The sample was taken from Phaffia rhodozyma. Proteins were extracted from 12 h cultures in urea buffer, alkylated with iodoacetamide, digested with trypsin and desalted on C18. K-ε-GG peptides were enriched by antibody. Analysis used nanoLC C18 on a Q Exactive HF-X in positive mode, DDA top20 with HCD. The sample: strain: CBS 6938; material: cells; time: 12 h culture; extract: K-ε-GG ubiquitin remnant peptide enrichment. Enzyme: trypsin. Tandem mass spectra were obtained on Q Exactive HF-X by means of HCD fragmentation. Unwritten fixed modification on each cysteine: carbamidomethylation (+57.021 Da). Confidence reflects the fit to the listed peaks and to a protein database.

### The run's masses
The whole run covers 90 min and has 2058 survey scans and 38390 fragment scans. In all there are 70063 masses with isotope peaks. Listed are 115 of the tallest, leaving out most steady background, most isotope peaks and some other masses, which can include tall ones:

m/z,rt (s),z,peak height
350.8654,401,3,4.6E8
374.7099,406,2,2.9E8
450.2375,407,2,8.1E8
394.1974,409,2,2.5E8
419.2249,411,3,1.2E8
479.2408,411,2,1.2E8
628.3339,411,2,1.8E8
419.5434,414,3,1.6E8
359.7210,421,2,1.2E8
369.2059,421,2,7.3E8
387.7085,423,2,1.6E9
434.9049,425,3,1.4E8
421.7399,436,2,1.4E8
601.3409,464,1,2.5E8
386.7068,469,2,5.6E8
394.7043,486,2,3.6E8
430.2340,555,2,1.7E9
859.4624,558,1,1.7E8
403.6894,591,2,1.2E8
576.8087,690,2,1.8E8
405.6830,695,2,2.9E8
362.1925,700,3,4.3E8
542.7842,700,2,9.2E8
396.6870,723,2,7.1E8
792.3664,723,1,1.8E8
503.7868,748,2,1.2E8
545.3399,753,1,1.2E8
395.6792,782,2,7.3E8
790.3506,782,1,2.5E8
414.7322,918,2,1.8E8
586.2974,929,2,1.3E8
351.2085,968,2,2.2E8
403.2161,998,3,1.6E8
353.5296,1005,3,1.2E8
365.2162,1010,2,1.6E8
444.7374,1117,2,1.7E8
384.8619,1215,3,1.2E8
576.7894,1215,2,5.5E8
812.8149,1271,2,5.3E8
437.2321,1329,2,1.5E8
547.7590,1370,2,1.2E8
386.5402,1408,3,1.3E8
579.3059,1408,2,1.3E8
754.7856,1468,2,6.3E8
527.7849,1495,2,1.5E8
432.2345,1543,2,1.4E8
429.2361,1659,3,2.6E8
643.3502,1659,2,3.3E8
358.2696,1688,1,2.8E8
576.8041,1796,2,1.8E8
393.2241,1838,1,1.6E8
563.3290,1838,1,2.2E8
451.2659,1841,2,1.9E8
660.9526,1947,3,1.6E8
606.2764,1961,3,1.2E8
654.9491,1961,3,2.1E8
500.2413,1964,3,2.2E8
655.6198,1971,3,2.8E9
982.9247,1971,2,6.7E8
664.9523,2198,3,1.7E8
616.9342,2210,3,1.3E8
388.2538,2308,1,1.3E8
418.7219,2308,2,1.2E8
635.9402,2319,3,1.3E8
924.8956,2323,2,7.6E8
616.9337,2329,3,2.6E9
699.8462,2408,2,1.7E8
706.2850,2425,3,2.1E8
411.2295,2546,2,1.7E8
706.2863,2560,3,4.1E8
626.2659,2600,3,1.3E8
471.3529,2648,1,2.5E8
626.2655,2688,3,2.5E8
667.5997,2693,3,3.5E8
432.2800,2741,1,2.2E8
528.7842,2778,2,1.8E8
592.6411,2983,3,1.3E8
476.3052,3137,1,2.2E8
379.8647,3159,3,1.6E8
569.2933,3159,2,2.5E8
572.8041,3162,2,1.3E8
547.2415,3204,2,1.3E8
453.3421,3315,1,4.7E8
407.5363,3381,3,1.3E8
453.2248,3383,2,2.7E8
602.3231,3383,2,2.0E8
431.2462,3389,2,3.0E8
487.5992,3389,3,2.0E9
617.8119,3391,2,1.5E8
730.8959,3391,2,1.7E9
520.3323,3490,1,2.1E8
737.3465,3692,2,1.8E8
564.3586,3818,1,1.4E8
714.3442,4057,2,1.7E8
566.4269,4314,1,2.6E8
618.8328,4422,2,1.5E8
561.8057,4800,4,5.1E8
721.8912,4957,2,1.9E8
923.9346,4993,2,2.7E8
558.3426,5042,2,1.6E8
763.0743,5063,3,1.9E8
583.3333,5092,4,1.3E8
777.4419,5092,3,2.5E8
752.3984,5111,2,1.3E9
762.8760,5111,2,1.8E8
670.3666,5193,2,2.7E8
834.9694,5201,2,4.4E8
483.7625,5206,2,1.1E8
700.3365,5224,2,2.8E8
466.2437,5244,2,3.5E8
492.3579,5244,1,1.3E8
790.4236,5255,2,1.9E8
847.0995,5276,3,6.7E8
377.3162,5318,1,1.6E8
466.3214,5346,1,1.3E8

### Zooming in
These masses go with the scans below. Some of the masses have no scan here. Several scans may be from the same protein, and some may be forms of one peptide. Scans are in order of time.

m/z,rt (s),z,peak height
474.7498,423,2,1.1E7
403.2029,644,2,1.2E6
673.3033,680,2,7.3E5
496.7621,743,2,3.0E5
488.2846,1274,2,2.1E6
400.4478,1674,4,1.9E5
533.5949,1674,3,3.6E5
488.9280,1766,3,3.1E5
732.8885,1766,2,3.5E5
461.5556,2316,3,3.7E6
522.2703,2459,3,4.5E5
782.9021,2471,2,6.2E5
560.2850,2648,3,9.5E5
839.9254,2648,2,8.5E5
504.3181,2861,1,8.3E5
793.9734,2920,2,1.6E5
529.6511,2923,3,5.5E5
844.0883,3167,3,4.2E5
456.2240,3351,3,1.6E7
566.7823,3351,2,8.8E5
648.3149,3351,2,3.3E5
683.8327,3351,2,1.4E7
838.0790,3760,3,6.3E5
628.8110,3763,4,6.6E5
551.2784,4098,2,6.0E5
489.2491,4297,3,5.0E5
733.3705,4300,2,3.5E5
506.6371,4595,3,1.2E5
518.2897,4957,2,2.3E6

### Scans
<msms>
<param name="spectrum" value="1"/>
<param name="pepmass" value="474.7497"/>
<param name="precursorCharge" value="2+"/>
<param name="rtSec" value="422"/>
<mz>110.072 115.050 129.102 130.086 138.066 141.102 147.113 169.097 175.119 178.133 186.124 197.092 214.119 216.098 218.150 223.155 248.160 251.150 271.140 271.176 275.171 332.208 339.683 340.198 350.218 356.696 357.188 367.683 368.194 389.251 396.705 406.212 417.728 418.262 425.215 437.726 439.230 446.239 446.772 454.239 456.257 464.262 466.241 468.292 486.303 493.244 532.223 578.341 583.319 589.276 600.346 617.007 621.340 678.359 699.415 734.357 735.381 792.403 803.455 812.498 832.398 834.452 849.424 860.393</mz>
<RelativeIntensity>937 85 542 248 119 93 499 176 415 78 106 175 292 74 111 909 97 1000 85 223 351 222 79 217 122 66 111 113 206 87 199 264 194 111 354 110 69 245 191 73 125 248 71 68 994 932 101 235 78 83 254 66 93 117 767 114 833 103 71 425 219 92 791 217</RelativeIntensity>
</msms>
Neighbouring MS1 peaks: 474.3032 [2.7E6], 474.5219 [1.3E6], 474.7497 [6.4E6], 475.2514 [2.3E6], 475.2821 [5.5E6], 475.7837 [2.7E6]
Ion assignments:
ion	m/z
y1-H2O+	129.102
y1-NH3+	130.086
y1+	147.113
a2+	186.124
b2-NH3+	197.092
b2+	214.119
y2+	218.150
y3+	275.171
y6++	368.194
y4+	406.212
y7++	425.215
b3-NH3+	439.230
b3+	456.257
parent-NH3++	466.241
y5+	493.244
y6+	735.381
y7-NH3+	832.398
y7+	849.424
Top candidate: VNK(gg)SMGAK (firm)
Protein: 60S ribosomal protein L27 (A0A0F7SI52, Phaffia rhodozyma)

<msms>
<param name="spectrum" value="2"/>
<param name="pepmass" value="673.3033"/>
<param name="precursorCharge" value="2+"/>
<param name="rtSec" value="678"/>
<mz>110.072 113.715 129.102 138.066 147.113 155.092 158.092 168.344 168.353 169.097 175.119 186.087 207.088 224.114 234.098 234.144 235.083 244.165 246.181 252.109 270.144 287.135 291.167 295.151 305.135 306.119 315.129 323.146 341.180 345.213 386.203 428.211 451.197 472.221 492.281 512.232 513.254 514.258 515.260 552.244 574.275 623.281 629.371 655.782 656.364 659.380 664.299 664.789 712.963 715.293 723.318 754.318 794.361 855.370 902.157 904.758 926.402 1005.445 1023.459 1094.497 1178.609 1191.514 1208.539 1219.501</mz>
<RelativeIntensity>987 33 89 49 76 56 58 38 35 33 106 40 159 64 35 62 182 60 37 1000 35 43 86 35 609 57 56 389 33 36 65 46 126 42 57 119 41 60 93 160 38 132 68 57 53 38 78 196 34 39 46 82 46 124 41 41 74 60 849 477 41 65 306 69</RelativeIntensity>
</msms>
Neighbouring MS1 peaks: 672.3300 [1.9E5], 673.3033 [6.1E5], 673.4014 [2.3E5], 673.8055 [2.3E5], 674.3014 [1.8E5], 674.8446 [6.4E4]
Ion assignments:
ion	m/z
imm(H)	110.072
y1-H2O+	129.102
y1+	147.113
internal-NA-CO	158.092
internal-AP	169.097
internal-NA	186.087
a2+	224.114
b2-H2O+	234.098
y2+	234.144
b2-NH3+	235.083
b2+	252.109
internal-PAT	270.144
y3+	291.167
a3+	295.151
b3-H2O+	305.135
b3-NH3+	306.119
b3+	323.146
internal-APAT	341.180
y4+	451.197
internal-PATMA	472.221
y10++	512.232
y5+	552.244
b6-H2O+	574.275
y6+	623.281
parent-H2O++	664.299
parent-NH3++	664.789
b7+	723.318
y7+	754.318
b8+	794.361
y8+	855.370
y9+	926.402
y10-H2O+	1005.445
y10+	1023.459
y11+	1094.497
y12-NH3+	1191.514
y12+	1208.539
Top candidate: HNAPATMATCGSK (firm)
Protein: DNA-directed RNA polymerase subunit (A0A0F7SPB4, Phaffia rhodozyma)

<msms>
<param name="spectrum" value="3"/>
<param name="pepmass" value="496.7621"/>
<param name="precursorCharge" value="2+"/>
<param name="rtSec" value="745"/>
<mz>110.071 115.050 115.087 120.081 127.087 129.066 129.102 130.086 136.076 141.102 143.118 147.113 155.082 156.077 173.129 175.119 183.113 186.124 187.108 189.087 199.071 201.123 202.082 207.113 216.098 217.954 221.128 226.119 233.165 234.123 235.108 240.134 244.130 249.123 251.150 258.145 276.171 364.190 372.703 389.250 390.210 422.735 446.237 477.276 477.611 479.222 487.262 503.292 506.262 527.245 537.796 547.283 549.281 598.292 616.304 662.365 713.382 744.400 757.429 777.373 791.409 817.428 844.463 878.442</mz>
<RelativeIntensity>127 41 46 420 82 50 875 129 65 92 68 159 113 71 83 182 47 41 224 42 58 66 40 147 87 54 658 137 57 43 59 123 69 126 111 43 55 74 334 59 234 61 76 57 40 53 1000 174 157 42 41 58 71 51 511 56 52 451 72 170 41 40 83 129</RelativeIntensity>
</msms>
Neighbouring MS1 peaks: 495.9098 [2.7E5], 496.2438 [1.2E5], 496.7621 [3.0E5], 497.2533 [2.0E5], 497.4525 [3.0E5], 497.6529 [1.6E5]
Ion assignments:
ion	m/z
imm(F)	120.081
y1+	175.119
internal-SQ	216.098
a2+	221.128
internal-KE-H2O	240.134
b2+	249.123
internal-KE	258.145
internal-FK	276.171
y6-NH3++	364.190
y6++	372.703
y3+	390.210
y7++	446.237
y4+	487.262
b4+	506.262
y5-H2O+	598.292
y5+	616.304
y6+	744.400
Top candidate: TFKEPSQR (firm)
Protein: 60S ribosomal protein L27 (A0A0F7SI52, Phaffia rhodozyma)

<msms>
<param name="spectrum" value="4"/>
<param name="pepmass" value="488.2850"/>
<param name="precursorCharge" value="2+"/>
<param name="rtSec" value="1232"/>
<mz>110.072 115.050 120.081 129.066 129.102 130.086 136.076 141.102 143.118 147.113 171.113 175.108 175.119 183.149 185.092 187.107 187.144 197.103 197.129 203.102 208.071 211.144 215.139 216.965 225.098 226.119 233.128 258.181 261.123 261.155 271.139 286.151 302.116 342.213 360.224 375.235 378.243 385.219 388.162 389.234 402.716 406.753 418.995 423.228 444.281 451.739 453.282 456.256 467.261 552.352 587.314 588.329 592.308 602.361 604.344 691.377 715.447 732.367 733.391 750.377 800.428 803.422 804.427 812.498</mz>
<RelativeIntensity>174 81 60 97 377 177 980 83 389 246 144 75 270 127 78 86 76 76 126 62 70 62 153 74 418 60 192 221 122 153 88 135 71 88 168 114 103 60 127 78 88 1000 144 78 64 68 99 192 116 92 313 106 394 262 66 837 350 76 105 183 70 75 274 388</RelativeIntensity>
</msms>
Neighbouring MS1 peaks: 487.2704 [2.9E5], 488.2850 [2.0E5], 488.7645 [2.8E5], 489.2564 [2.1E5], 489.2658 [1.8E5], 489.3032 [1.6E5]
Ion assignments:
ion	m/z
y1-H2O+	129.102
y1-NH3+	130.086
imm(Y)	136.076
y1+	147.113
a2+	233.128
b2+	261.123
y2+	261.155
y3-H2O+	342.213
y3+	360.224
y6++	406.753
internal-PLK(gg)	453.282
internal-K(gg)VN	456.256
internal-PLK(gg)V	552.352
y4+	602.361
y5+	715.447
y6+	812.498
Top candidate: YPLK(gg)VNK (firm)
Protein: 60S ribosomal protein L27 (A0A0F7SI52, Phaffia rhodozyma)

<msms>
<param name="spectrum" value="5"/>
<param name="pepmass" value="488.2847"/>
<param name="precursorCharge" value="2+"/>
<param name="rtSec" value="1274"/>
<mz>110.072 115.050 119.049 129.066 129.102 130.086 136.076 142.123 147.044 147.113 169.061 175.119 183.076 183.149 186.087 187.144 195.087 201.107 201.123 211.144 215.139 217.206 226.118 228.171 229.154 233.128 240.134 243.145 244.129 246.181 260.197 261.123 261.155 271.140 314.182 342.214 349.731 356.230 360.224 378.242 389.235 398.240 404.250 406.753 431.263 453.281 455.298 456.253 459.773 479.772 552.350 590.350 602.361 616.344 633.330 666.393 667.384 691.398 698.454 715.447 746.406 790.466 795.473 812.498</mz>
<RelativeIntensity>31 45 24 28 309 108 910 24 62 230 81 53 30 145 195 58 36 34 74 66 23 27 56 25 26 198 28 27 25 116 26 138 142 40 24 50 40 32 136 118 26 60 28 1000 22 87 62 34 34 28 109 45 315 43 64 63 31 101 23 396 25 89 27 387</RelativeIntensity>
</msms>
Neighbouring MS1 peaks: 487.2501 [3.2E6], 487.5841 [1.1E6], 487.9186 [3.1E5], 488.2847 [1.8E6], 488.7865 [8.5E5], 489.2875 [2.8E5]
The same precursor as scan 4. The peaks in common include that scan's b2+, y1+, y2+, y3+, y4+, y5+, y6+ and y6++.
Ion assignments:
ion	m/z
y1-H2O+	129.102
y1-NH3+	130.086
imm(Y)	136.076
y1+	147.113
internal-PL-CO	183.149
internal-PL	211.144
a2+	233.128
y2-H2O+	243.145
y2-NH3+	244.129
b2+	261.123
y2+	261.155
y3-H2O+	342.214
internal-LK(gg)	356.230
y3+	360.224
y6-NH3++	398.240
y6++	406.753
internal-PLK(gg)	453.281
internal-LK(gg)V	455.298
internal-K(gg)VN	456.253
parent-NH3++	479.772
internal-PLK(gg)V	552.350
y4+	602.361
b4+	616.344
internal-PLK(gg)VN	666.393
y5+	715.447
y6-NH3+	795.473
y6+	812.498
Top candidate: YPLK(gg)VNK (firm)
Protein: 60S ribosomal protein L27 (A0A0F7SI52, Phaffia rhodozyma)

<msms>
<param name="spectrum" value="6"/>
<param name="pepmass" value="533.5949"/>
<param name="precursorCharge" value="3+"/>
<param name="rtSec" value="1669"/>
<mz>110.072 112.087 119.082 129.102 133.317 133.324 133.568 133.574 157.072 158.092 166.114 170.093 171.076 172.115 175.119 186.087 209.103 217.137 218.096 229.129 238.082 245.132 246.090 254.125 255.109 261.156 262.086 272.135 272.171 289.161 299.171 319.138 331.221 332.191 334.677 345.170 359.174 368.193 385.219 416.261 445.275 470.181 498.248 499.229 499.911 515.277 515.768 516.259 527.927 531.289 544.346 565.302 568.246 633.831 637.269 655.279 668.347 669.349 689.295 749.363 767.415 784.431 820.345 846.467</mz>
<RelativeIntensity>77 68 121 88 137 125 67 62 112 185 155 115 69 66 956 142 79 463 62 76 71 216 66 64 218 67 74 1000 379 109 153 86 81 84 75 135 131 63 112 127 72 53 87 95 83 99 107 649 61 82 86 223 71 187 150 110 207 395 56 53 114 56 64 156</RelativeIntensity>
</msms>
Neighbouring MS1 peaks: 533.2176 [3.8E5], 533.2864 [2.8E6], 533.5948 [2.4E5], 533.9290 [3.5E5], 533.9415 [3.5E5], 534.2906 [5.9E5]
Ion assignments:
ion	m/z
imm(H)	110.072
imm(R-NH3)	112.087
y1-NH3+	158.092
y2++	166.114
y1+	175.119
b2+	262.086
y4-NH3++	272.135
y2+	331.221
y5++	345.170
b4+	470.181
y12+++	499.911
y8++	515.768
y9++	565.302
y10++	633.831
y11++	669.349
y12++	749.363
Top candidate: TCAHVLLDENDRR (firm)
Protein: DNA-directed RNA polymerase subunit (A0A0F7SPB4, Phaffia rhodozyma)

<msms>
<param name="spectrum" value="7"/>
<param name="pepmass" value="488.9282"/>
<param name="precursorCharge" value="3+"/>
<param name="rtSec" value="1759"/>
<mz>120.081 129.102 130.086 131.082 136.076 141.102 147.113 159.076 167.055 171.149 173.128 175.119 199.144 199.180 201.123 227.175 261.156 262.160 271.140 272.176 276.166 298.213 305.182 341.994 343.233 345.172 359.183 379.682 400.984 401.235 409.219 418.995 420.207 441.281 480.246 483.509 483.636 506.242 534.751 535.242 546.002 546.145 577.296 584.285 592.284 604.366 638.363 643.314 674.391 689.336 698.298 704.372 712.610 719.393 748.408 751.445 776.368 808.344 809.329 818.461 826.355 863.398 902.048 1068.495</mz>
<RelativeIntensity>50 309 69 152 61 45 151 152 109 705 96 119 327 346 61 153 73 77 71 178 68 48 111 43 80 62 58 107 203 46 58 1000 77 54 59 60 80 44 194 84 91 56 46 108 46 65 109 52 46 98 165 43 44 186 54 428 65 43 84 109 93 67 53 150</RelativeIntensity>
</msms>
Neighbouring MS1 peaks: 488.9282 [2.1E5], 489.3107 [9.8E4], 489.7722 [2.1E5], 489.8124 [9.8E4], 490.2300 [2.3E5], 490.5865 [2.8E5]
Ion assignments:
ion	m/z
y1-H2O+	129.102
y1-NH3+	130.086
imm(Y)	136.076
y1+	147.113
a2+	171.149
b2+	199.144
b3+	298.213
y3+	305.182
y4+	420.207
internal-VVK(gg)	441.281
y8++	534.751
y9++	584.285
y6+	698.298
y7-H2O+	808.344
y7-NH3+	809.329
y7+	826.355
y8+	1068.495
Top candidate: VVVVK(gg)QYDDGTK (firm)
Protein: 60S ribosomal protein L27 (A0A0F7SI52, Phaffia rhodozyma)

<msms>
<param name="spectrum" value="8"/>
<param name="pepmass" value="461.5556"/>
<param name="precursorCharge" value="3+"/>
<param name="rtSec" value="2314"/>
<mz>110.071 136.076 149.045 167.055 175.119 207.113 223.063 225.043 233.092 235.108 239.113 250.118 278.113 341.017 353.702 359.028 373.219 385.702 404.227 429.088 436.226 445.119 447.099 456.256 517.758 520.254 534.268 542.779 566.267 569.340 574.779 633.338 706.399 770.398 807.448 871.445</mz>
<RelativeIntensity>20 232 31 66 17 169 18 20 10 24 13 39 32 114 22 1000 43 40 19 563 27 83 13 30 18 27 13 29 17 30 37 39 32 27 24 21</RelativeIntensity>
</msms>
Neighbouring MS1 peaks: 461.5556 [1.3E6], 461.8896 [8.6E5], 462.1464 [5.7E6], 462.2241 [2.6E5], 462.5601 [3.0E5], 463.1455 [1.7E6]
Ion assignments:
ion	m/z
imm(H)	110.071
imm(Y)	136.076
y1+	175.119
a2+	207.113
b2+	235.108
y6-CH4SO++	353.702
y3+	373.219
y6++	385.702
y7-CH4SO++	404.227
y7++	436.226
y4-CH4SO+	456.256
y8++	517.758
y4+	520.254
y9-CH4SO++	542.779
y9-NH3++	566.267
y5-CH4SO+	569.340
y9++	574.779
y5+	633.338
y6-CH4SO+	706.399
y6+	770.398
y7-CH4SO+	807.448
y7+	871.445
Top candidate: AYNYTHLM(ox)PTR (firm)
Protein: 60S ribosomal protein L27 (A0A0F7SI52, Phaffia rhodozyma)

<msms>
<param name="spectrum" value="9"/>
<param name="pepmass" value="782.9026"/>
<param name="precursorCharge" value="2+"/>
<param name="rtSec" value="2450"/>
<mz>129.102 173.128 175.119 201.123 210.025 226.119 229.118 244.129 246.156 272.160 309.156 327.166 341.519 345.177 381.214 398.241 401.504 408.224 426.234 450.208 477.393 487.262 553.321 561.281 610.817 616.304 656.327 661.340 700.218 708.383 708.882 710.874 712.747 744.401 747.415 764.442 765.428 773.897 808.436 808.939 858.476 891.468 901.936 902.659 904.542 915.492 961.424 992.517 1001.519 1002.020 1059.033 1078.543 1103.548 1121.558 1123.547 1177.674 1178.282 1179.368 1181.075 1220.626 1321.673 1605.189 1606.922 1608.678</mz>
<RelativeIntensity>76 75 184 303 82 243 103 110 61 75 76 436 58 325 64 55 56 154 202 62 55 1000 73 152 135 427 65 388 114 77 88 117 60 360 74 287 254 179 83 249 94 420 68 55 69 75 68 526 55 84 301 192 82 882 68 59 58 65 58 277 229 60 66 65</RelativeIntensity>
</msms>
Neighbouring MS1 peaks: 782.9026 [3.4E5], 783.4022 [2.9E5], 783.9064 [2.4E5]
Compared with scan 3, the neutral mass is about 572.28 Da heavier. Shared peaks include scan 3's y1+, y4+, y5+ and y6+. Shifted by that mass: that scan's b4+ to 1078.543 (b10+ here).
Ion assignments:
ion	m/z
internal-VT-CO	173.128
y1+	175.119
internal-VT	201.123
b3-H2O+	226.119
internal-VE	229.118
b3+	244.129
b4-H2O+	327.166
b4+	345.177
b5-H2O+	426.234
y4+	487.262
y9++	561.281
y10++	610.817
y5+	616.304
b7-H2O+	656.327
y11++	661.340
y12++	710.874
y6+	744.401
parent-H2O++	773.897
y7+	891.468
y8+	992.517
b10+	1078.543
y9-H2O+	1103.548
y9+	1121.558
y10+	1220.626
y11+	1321.673
Top candidate: GSVTVETFKEPSQR (firm)
Protein: 60S ribosomal protein L27 (A0A0F7SI52, Phaffia rhodozyma)

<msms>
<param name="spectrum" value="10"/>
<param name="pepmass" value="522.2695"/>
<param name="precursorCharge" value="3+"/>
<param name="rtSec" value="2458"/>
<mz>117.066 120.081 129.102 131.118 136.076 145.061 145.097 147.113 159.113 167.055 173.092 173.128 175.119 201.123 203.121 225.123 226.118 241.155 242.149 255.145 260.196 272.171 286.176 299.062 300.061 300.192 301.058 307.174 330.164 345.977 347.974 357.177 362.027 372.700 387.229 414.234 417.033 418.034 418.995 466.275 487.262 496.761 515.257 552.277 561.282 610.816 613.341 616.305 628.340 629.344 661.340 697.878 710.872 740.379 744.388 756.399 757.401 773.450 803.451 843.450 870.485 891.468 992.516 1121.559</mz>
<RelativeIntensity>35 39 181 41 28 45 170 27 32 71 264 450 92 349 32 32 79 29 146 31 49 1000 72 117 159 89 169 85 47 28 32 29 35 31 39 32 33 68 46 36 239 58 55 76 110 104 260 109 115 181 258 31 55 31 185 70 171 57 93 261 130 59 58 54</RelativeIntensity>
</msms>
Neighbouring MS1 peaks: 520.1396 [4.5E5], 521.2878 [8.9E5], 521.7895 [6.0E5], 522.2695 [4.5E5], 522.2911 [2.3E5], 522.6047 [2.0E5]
Same neutral mass as scan 9, at another charge and at about the same time. The peaks in common include that scan's y5+, y7+, y8+, y9+, y9++, y10++, y11++ and y12++.
Ion assignments:
ion	m/z
a2+	117.066
imm(F)	120.081
b2+	145.061
y1+	175.119
b3-H2O+	226.118
internal-VTV	300.192
internal-TVE	330.164
y6++	372.700
y4+	487.262
y8++	496.761
y9-H2O++	552.277
y9++	561.282
y10++	610.816
y5+	616.305
y11++	661.340
y12++	710.872
y7+	891.468
y8+	992.516
y9+	1121.559
Top candidate: GSVTVETFKEPSQR (firm)
Protein: 60S ribosomal protein L27 (A0A0F7SI52, Phaffia rhodozyma)
Looks chimeric with: TALQLQDPR (2+), giving b2+ 173.092, y2+ 272.171, b3+ 286.176, b4+ 414.234, y4+ 515.257, y5+ 628.340, y6+ 756.399

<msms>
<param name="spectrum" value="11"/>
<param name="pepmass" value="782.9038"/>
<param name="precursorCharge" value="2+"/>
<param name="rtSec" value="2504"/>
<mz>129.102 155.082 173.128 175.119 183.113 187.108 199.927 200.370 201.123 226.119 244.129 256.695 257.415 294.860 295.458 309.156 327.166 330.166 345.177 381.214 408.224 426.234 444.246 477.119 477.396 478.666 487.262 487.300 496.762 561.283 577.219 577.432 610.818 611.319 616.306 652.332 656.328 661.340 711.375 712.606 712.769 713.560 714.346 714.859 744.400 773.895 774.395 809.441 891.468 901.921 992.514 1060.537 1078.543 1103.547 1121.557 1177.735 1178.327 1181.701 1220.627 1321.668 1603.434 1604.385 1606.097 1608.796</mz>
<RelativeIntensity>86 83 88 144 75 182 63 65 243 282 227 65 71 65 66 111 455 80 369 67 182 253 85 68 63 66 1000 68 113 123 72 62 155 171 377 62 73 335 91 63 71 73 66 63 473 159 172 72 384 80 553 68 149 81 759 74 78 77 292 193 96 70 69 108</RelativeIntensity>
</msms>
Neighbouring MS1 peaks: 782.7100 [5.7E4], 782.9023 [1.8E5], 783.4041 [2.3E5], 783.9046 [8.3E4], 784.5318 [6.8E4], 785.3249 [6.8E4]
Same precursor as scan 9. Recurring here: scan 9's y7+, y8+, y9+, y9++, y10+, y10++, y11+ and y11++.
Ion assignments:
ion	m/z
internal-VT-CO	173.128
y1+	175.119
internal-VT-H2O	183.113
internal-SV	187.108
internal-VT	201.123
b3-H2O+	226.119
b3+	244.129
b4-H2O+	327.166
internal-TVE	330.166
b4+	345.177
b5-H2O+	426.234
b5+	444.246
y4+	487.262
y8++	496.762
y9++	561.283
y10++	610.818
y10++ iso1	611.319
y5+	616.306
y11-H2O++	652.332
b7-H2O+	656.328
y11++	661.340
y6+	744.400
parent-H2O++	773.895
parent-NH3++	774.395
y7+	891.468
y8+	992.514
b10-H2O+	1060.537
b10+	1078.543
y9-H2O+	1103.547
y9+	1121.557
y10+	1220.627
y11+	1321.668
Top candidate: GSVTVETFKEPSQR (firm)
Protein: 60S ribosomal protein L27 (A0A0F7SI52, Phaffia rhodozyma)

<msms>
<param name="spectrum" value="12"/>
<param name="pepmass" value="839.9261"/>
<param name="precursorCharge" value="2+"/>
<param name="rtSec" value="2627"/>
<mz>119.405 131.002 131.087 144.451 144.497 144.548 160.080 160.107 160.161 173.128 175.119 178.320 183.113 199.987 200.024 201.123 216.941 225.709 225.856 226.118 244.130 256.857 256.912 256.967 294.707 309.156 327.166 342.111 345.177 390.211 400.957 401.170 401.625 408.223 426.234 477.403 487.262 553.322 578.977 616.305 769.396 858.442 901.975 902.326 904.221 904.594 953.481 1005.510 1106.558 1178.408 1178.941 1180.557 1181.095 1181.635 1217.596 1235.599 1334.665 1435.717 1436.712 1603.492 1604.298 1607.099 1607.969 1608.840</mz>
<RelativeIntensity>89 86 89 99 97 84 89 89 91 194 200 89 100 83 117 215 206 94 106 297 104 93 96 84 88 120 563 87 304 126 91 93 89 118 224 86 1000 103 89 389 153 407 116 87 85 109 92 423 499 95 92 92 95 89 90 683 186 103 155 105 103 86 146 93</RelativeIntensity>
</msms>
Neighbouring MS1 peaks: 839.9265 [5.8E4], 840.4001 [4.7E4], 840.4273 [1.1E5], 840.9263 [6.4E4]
Compared with scan 11, the neutral mass is about 114.04 Da heavier. Shared peaks include that scan's b3+, b4+, y1+, y4+ and y5+. Shifted by that mass: scan 11's y6+ to 858.442, y7+ to 1005.510, y8+ to 1106.558, y9+ to 1235.599, y10+ to 1334.665.
Ion assignments:
ion	m/z
internal-VT-CO	173.128
y1+	175.119
internal-VT-H2O	183.113
internal-VT	201.123
b3-H2O+	226.118
b3+	244.130
b4-H2O+	327.166
b4+	345.177
y3+	390.211
b5-H2O+	426.234
y4+	487.262
y5+	616.305
y6+	858.442
y7+	1005.510
y8+	1106.558
y9-H2O+	1217.596
y9+	1235.599
y10+	1334.665
y11+	1435.717
y11+ iso1	1436.712
Top candidate: GSVTVETFK(gg)EPSQR (firm)
Protein: 60S ribosomal protein L27 (A0A0F7SI52, Phaffia rhodozyma)

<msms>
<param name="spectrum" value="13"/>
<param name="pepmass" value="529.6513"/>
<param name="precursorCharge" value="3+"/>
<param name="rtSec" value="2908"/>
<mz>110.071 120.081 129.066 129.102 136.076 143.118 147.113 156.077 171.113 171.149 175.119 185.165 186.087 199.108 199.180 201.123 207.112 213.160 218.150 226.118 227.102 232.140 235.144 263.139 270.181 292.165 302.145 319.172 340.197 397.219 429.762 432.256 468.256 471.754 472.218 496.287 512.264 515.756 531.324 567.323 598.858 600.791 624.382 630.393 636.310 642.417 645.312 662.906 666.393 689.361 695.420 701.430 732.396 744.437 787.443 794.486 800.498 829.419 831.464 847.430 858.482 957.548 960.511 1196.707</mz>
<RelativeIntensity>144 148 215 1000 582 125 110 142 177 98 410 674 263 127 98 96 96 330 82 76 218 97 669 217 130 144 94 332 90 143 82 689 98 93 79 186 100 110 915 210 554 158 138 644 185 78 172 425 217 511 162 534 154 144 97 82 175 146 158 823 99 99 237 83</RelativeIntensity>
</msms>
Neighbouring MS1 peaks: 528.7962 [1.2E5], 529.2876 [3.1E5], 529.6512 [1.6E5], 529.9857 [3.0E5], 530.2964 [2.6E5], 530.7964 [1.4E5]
Ion assignments:
ion	m/z
imm(Y)	136.076
internal-VA-CO	143.118
internal-VA	171.113
y1+	175.119
internal-VL-CO	185.165
internal-LS	201.123
internal-VL	213.160
y2+	232.140
a2+	235.144
b2+	263.139
internal-VAV	270.181
internal-YK	292.165
y3-NH3+	302.145
y3+	319.172
internal-PGK(gg)	397.219
y4+	432.256
internal-PGK(gg)V	496.287
y5+	531.324
internal-PGK(gg)VA	567.323
y11++	598.858
y6+	630.393
y12++	662.906
internal-PGK(gg)VAV	666.393
y7+	701.430
y13++	744.437
b6+	787.443
y8+	800.498
b8+	957.548
y11+	1196.707
Top candidate: VYKPGK(gg)VAVVLSGR (firm)
Protein: 60S ribosomal protein L27 (A0A0F7SI52, Phaffia rhodozyma)

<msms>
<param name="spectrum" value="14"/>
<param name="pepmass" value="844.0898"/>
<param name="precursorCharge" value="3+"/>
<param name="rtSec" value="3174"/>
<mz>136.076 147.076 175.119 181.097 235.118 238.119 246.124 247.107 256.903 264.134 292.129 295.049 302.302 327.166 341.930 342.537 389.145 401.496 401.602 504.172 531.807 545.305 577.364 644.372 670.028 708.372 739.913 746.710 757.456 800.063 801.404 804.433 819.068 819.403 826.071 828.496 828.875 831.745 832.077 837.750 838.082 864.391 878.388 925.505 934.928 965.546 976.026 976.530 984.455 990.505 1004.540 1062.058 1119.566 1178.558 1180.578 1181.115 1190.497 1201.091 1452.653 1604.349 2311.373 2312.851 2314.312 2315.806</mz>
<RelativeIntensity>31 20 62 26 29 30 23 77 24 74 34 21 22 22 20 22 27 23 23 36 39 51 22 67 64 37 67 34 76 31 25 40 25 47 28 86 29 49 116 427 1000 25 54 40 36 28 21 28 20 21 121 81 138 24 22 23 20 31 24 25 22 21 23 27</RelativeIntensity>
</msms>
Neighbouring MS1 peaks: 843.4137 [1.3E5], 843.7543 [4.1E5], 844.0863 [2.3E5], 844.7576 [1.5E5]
Ion assignments:
ion	m/z
imm(Y)	136.076
y1+	175.119
internal-PH	235.118
a2+	264.134
b2+	292.129
b3-H2O+	389.145
b4-H2O+	504.172
y10++	531.807
y5+	545.305
y6+	644.372
y18+++	708.372
y13++	739.913
y19+++	746.710
y7+	757.456
y14++	804.433
y8+	828.496
parent-H2O+++	837.750
parent-NH3+++	838.082
b14-NH3++	878.388
y15++	925.505
b15-NH3++	934.928
y9+	965.546
y16++	976.026
y16++ iso1	976.530
b16-NH3++	984.455
y17++	1004.540
y18++	1062.058
y19++	1119.566
b9-NH3+	1190.497
y20++	1201.091
Top candidate: QYDDGTK(gg)ERPYPHAIVAGIER picked at isotope +1 (firm)
Protein: 60S ribosomal protein L27 (A0A0F7SI52, Phaffia rhodozyma)

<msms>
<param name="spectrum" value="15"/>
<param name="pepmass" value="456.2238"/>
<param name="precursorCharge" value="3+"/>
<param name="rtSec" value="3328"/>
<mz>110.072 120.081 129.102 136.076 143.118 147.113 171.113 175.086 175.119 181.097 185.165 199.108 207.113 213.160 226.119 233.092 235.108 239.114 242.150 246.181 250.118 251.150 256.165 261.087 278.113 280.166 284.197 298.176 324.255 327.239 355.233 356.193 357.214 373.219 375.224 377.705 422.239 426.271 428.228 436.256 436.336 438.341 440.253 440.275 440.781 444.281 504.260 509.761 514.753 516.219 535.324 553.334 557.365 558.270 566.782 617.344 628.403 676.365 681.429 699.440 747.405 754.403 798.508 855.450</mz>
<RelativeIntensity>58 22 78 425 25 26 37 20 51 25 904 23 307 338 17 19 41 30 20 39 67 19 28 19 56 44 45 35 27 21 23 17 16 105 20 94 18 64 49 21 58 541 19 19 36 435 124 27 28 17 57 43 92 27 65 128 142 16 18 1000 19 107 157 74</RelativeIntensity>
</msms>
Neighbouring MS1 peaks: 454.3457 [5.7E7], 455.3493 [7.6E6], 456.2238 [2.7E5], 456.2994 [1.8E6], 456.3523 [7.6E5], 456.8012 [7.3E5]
Relative to scan 8, this peptide measures about 16.00 Da lighter. The peaks in common include that scan's b2+, y1+ and y3+. Shifted by that mass, divided by the ion's charge: that scan's y4+ to 504.260, y5+ to 617.344, y6+ to 754.403, y6++ to 377.705, y7+ to 855.450.
Ion assignments:
ion	m/z
imm(H)	110.072
imm(Y)	136.076
y1+	175.119
a2+	207.113
b2+	235.108
y3-NH3+	356.193
y3+	373.219
y6++	377.705
y7++	428.228
y4+	504.260
y8++	509.761
internal-NYTH	516.219
y9-NH3++	558.270
y9++	566.782
y5+	617.344
y6+	754.403
y7+	855.450
Top candidate: AYNYTHLMPTR (firm)
Protein: 60S ribosomal protein L27 (A0A0F7SI52, Phaffia rhodozyma)
Looks chimeric with: IVAALPTVK (2+), giving y1+ 147.113, b2+ 213.160, y2+ 246.181, b3+ 284.197, b4+ 355.233, y4+ 444.281, y5+ 557.365, y6+ 628.403, y7+ 699.440, y8+ 798.508

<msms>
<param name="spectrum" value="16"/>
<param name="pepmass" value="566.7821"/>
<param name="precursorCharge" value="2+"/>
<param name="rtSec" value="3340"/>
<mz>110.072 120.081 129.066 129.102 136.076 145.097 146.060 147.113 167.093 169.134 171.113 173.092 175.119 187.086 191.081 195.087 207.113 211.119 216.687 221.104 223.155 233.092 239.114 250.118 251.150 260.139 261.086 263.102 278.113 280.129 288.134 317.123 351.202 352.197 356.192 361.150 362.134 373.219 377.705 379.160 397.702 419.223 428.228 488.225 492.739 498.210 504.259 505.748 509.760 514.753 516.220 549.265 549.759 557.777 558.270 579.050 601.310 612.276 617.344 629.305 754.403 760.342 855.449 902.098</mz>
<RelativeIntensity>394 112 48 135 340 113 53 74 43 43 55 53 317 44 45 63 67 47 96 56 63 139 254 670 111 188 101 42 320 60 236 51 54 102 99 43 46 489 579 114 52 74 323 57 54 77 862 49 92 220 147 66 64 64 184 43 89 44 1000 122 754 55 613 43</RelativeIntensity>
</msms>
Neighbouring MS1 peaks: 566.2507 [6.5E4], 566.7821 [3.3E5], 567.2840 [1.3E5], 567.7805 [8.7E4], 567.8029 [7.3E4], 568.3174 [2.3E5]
Relative to scan 15, this peptide measures about 234.10 Da lighter. The two peak together, so the shorter may have broken off the longer in the ion source. The peaks in common include that scan's y3+, y4+, y5+, y6+, y6++, y7+, y7++ and y8++.
Ion assignments:
ion	m/z
imm(H)	110.072
imm(Y)	136.076
y1+	175.119
internal-TH-CO	211.119
internal-TH-H2O	221.104
internal-HL-CO	223.155
internal-TH	239.114
a2+	250.118
internal-HL	251.150
b2-NH3+	261.086
b2+	278.113
internal-THL	352.197
y3-NH3+	356.192
b3-H2O+	361.150
b3-NH3+	362.134
y3+	373.219
y6++	377.705
b3+	379.160
y7-H2O++	419.223
y7++	428.228
a4+	488.225
b4-H2O+	498.210
y4+	504.259
y8++	509.760
b4+	516.220
parent-H2O++	557.777
parent-NH3++	558.270
a5+	601.310
b5-NH3+	612.276
y5+	617.344
b5+	629.305
y6+	754.403
b6+	760.342
y7+	855.449
Top candidate: NYTHLMPTR (firm)
Protein: 60S ribosomal protein L27 (A0A0F7SI52, Phaffia rhodozyma)

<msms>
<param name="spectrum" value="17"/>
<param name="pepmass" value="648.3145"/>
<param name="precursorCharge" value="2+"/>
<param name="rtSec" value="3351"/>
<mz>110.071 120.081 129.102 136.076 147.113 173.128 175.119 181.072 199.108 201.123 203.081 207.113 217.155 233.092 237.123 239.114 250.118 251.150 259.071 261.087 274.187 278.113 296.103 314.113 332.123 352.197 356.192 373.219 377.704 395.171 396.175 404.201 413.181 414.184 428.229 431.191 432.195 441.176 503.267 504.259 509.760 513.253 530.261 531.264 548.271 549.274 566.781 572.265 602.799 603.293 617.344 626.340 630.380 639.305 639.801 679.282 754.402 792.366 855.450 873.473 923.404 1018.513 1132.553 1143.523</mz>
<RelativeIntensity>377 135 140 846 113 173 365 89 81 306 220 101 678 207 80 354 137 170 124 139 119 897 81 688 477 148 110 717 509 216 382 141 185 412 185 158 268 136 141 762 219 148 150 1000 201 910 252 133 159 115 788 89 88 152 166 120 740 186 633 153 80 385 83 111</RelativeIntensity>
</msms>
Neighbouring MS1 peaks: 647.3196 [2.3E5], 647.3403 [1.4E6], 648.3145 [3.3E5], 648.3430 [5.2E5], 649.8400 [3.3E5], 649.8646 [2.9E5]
Compared with scan 15, the neutral mass is about 71.04 Da lighter. The two peak together, so the shorter may have broken off the longer in the ion source. The peaks in common include scan 15's y4+, y5+, y6+, y6++, y7+, y7++, y8++ and y9++.
Ion assignments:
ion	m/z
imm(H)	110.071
imm(Y)	136.076
y1+	175.119
internal-PT	199.108
internal-TH	239.114
a2+	250.118
internal-HL	251.150
b2-NH3+	261.087
b2+	278.113
internal-THL	352.197
y3-NH3+	356.192
y3+	373.219
y6++	377.704
a3+	413.181
y7++	428.229
b3+	441.176
y4+	504.259
y8++	509.760
y9++	566.781
y5+	617.344
parent-H2O++	639.305
parent-NH3++	639.801
b5+	679.282
y6+	754.402
b6+	792.366
y7+	855.450
b7+	923.404
y8+	1018.513
y9+	1132.553
Top candidate: YNYTHLMPTR (firm)
Protein: 60S ribosomal protein L27 (A0A0F7SI52, Phaffia rhodozyma)

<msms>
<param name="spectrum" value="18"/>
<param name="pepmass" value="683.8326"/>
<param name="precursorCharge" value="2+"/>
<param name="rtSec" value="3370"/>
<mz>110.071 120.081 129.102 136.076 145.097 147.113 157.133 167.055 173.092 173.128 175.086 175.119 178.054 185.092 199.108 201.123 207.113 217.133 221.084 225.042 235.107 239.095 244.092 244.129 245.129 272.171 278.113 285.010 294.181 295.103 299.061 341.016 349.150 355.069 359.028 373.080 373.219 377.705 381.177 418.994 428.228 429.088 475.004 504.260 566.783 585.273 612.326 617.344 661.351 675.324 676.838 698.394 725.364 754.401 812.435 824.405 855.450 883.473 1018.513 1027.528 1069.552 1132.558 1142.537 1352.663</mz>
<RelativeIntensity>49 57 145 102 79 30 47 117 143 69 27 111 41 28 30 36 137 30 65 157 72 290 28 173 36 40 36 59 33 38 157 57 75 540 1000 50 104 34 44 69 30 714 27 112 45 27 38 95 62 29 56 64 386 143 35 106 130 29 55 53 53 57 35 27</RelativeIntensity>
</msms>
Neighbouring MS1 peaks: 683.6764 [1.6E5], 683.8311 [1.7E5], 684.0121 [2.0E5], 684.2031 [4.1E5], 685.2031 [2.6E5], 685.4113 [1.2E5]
Same neutral mass as scan 15, in a different charge state. The peaks in common include scan 15's y3+, y4+, y5+, y6+, y6++, y7+, y7++ and y9++.
Ion assignments:
ion	m/z
imm(H)	110.071
imm(Y)	136.076
y1+	175.119
a2+	207.113
b2+	235.107
b3+	349.150
y3+	373.219
y6++	377.705
y7++	428.228
y4+	504.260
y9++	566.783
y5+	617.344
parent-NH3++	675.324
y6+	754.401
y7+	855.450
y8+	1018.513
y9+	1132.558
Top candidate: AYNYTHLMPTR (firm)
Protein: 60S ribosomal protein L27 (A0A0F7SI52, Phaffia rhodozyma)

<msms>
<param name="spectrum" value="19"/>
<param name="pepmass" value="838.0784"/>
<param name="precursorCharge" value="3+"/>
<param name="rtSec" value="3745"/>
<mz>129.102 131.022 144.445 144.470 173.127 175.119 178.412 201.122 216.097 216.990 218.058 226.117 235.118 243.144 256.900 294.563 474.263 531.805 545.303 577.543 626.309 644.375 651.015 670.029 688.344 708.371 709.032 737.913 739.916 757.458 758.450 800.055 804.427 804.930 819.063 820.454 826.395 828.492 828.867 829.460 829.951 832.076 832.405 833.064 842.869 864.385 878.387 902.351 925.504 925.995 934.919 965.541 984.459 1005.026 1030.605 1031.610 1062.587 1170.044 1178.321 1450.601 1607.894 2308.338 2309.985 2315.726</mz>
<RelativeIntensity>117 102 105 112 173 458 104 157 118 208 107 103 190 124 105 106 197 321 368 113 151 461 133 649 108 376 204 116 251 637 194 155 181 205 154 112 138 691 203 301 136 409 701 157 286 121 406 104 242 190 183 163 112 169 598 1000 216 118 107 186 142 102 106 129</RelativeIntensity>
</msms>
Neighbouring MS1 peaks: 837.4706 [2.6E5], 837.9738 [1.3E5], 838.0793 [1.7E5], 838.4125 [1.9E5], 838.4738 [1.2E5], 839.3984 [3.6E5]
Ion assignments:
ion	m/z
y1+	175.119
internal-PH	235.118
y4+	474.263
y10++	531.805
y5+	545.303
y6+	644.375
y18+++	708.371
y13++	739.916
y7+	757.458
y14++	804.427
y14++ iso1	804.930
y8+	828.492
parent-H2O+++	832.076
parent-NH3+++	832.405
b13++	842.869
b14++	878.387
y15++	925.504
b15++	934.919
y9+	965.541
b16++	984.459
y10+	1062.587
b11+	1450.601
y14+	1607.894
Top candidate: (pyro)-QYDDGTK(gg)ERPYPHAIVAGIER (firm)
Protein: 60S ribosomal protein L27 (A0A0F7SI52, Phaffia rhodozyma)

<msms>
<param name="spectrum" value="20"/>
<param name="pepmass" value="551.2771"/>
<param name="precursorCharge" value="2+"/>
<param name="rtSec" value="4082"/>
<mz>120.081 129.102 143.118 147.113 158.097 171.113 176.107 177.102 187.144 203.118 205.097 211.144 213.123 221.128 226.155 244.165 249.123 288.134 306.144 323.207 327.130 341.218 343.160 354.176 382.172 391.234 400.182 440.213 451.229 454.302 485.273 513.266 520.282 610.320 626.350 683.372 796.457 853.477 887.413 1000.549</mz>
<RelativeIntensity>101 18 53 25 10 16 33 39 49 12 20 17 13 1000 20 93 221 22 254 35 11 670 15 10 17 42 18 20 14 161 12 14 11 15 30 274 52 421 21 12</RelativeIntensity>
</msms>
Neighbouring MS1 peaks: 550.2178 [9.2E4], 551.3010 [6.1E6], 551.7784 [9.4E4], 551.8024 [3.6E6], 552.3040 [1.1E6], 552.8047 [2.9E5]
Ion assignments:
ion	m/z
imm(F)	120.081
y1-H2O+	129.102
y1+	147.113
a2+	187.144
y7+	887.413
Top candidate: TIYDFVSEK (good)
Protein: DNA-directed RNA polymerase subunit (A0A0F7SPB4, Phaffia rhodozyma)
Looks chimeric with: TFGIGGDLPPK (2+), giving y2+ 244.165, b2+ 249.123, b3+ 306.144, y3+ 341.218, y4+ 454.302, y6+ 626.350, y7+ 683.372, y8+ 796.457, y9+ 853.477, y10+ 1000.549

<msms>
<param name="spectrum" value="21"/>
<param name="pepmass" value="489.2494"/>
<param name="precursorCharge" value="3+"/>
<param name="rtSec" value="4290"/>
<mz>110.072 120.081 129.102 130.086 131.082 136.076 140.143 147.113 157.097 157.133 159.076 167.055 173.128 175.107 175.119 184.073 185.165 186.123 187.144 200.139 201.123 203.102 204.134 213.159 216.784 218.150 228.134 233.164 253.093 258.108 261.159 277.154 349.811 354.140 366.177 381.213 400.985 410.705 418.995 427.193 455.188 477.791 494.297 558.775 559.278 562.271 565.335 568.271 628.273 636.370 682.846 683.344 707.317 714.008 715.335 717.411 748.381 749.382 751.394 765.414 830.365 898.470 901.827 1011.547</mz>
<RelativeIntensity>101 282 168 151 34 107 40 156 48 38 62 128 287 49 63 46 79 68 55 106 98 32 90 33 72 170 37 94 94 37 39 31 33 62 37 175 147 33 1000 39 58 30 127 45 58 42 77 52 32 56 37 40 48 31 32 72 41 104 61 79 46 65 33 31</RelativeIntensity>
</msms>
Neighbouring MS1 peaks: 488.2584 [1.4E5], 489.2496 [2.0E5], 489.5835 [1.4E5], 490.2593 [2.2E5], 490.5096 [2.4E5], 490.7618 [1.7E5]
Ion assignments:
ion	m/z
imm(H)	110.072
imm(F)	120.081
y1-H2O+	129.102
y1-NH3+	130.086
imm(Y)	136.076
y1+	147.113
a2+	175.107
y2-H2O+	200.139
y2-NH3+	201.123
b2+	203.102
y2+	218.150
internal-DAA	258.108
internal-TDH	354.140
internal-DHL	366.177
y3+	381.213
a4+	427.193
b4+	455.188
y4+	494.297
y5+	565.335
b5+	568.271
y6+	636.370
y12++	682.846
y12++ iso1	683.344
b6+	715.335
y7+	751.394
b7+	830.365
y8+	898.470
y9+	1011.547
Top candidate: TTDHLFDAALYAK (firm)
Protein: DNA-directed RNA polymerase subunit (A0A0F7SPB4, Phaffia rhodozyma)

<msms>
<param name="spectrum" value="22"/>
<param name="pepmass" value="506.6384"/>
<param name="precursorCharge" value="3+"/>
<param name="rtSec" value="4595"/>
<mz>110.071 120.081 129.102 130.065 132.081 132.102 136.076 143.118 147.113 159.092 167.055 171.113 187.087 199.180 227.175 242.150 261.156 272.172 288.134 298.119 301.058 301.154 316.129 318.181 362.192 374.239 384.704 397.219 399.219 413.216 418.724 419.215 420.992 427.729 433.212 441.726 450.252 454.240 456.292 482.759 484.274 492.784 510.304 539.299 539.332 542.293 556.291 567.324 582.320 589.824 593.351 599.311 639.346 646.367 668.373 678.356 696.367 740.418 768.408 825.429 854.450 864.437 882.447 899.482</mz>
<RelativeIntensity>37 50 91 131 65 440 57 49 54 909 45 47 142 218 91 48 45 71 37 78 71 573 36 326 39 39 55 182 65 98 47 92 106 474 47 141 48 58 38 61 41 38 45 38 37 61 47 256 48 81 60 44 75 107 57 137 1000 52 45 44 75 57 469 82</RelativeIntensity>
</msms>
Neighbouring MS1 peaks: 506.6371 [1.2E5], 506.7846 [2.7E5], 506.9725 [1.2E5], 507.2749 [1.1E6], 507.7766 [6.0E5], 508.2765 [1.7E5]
Ion assignments:
ion	m/z
imm(H)	110.071
imm(F)	120.081
a2+	199.180
b2+	227.175
y2+	272.172
y4+	456.292
y8++	482.759
y9++	539.299
b10++	567.324
y10++	589.824
y5+	593.351
y11++	646.367
y6+	740.418
Top candidate: LILTLSHFHAIPR (good)
Protein: APA1_2 (A0A0F7SX69, Phaffia rhodozyma)

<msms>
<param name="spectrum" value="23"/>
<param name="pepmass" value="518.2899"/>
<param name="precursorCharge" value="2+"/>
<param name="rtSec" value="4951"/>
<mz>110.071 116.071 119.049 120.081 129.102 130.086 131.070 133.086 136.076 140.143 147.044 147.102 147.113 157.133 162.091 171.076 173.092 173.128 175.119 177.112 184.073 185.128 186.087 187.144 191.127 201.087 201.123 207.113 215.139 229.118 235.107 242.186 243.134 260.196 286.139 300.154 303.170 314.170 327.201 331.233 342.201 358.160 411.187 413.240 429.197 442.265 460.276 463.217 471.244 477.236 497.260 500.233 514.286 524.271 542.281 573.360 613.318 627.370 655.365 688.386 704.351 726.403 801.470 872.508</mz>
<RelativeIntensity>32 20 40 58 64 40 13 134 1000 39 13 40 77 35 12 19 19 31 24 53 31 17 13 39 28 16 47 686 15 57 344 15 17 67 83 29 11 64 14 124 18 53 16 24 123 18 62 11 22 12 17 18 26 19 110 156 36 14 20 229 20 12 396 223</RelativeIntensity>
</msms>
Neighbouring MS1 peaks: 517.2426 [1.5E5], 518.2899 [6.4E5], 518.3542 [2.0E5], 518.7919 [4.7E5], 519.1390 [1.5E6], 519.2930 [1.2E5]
Ion assignments:
ion	m/z
y1-H2O+	129.102
y1-NH3+	130.086
imm(Y)	136.076
y1+	147.113
internal-AL-CO	157.133
internal-EA-CO	173.092
internal-AL	185.128
internal-EA	201.087
internal-LD-CO	201.123
a2+	207.113
internal-LE-CO	215.139
internal-LD	229.118
b2+	235.107
y2-H2O+	242.186
internal-LE	243.134
y2+	260.196
internal-ALD	300.154
internal-LEA	314.170
y3+	331.233
internal-LDL	342.201
internal-DLE	358.160
internal-ALDL	413.240
internal-DLEA	429.197
y4-H2O+	442.265
y4+	460.276
b4+	463.217
internal-LDLE	471.244
y5+	573.360
y6+	688.386
y7+	801.470
y8+	872.508
Top candidate: YALDLEALK (firm)
Protein: 60S ribosomal protein L27 (A0A0F7SI52, Phaffia rhodozyma)

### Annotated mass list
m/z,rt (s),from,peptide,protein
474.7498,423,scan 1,VNK(gg)SMGAK,60S ribosomal protein L27 (A0A0F7SI52)
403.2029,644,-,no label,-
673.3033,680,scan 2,HNAPATMATCGSK,DNA-directed RNA polymerase subunit (A0A0F7SPB4)
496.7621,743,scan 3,TFKEPSQR,60S ribosomal protein L27 (A0A0F7SI52)
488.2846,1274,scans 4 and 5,YPLK(gg)VNK,60S ribosomal protein L27 (A0A0F7SI52)
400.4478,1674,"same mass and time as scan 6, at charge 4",TCAHVLLDENDRR,DNA-directed RNA polymerase subunit (A0A0F7SPB4)
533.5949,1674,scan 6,TCAHVLLDENDRR,DNA-directed RNA polymerase subunit (A0A0F7SPB4)
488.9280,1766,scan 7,VVVVK(gg)QYDDGTK,60S ribosomal protein L27 (A0A0F7SI52)
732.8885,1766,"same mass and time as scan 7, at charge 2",VVVVK(gg)QYDDGTK,60S ribosomal protein L27 (A0A0F7SI52)
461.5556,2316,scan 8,AYNYTHLM(ox)PTR,60S ribosomal protein L27 (A0A0F7SI52)
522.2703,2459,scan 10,GSVTVETFKEPSQR,60S ribosomal protein L27 (A0A0F7SI52)
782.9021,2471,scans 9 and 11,GSVTVETFKEPSQR,60S ribosomal protein L27 (A0A0F7SI52)
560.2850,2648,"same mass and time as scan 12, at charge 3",GSVTVETFK(gg)EPSQR,60S ribosomal protein L27 (A0A0F7SI52)
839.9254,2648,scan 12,GSVTVETFK(gg)EPSQR,60S ribosomal protein L27 (A0A0F7SI52)
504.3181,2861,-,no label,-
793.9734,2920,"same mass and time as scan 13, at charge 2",VYKPGK(gg)VAVVLSGR,60S ribosomal protein L27 (A0A0F7SI52)
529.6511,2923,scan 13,VYKPGK(gg)VAVVLSGR,60S ribosomal protein L27 (A0A0F7SI52)
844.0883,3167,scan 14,QYDDGTK(gg)ERPYPHAIVAGIER picked at isotope +1,60S ribosomal protein L27 (A0A0F7SI52)
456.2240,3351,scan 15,AYNYTHLMPTR,60S ribosomal protein L27 (A0A0F7SI52)
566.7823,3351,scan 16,NYTHLMPTR,60S ribosomal protein L27 (A0A0F7SI52)
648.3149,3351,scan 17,YNYTHLMPTR,60S ribosomal protein L27 (A0A0F7SI52)
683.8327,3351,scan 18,AYNYTHLMPTR,60S ribosomal protein L27 (A0A0F7SI52)
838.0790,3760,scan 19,(pyro)-QYDDGTK(gg)ERPYPHAIVAGIER,60S ribosomal protein L27 (A0A0F7SI52)
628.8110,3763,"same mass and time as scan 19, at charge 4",(pyro)-QYDDGTK(gg)ERPYPHAIVAGIER,60S ribosomal protein L27 (A0A0F7SI52)
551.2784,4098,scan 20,TIYDFVSEK,DNA-directed RNA polymerase subunit (A0A0F7SPB4)
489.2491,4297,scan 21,TTDHLFDAALYAK,DNA-directed RNA polymerase subunit (A0A0F7SPB4)
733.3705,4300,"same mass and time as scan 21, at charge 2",TTDHLFDAALYAK,DNA-directed RNA polymerase subunit (A0A0F7SPB4)
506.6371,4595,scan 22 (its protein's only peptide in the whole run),LILTLSHFHAIPR,APA1_2 (A0A0F7SX69) (rests on one peptide)
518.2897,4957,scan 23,YALDLEALK,60S ribosomal protein L27 (A0A0F7SI52)

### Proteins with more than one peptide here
- Scans 1, 3, 4, 5, 7, 8, 9, 10, 11, 12, 13, 14, 15, 16, 17, 18, 19 and 23: 11 peptides of 60S ribosomal protein L27 (A0A0F7SI52, Phaffia rhodozyma). These scans cover residues 4-17, 23-60 and 74-107 of its 136 residues.
- Scans 2, 6, 20 and 21: 4 peptides of DNA-directed RNA polymerase subunit (A0A0F7SPB4, Phaffia rhodozyma). These scans cover residues 112-124, 776-788, 970-978 and 1342-1354 of its 1413 residues.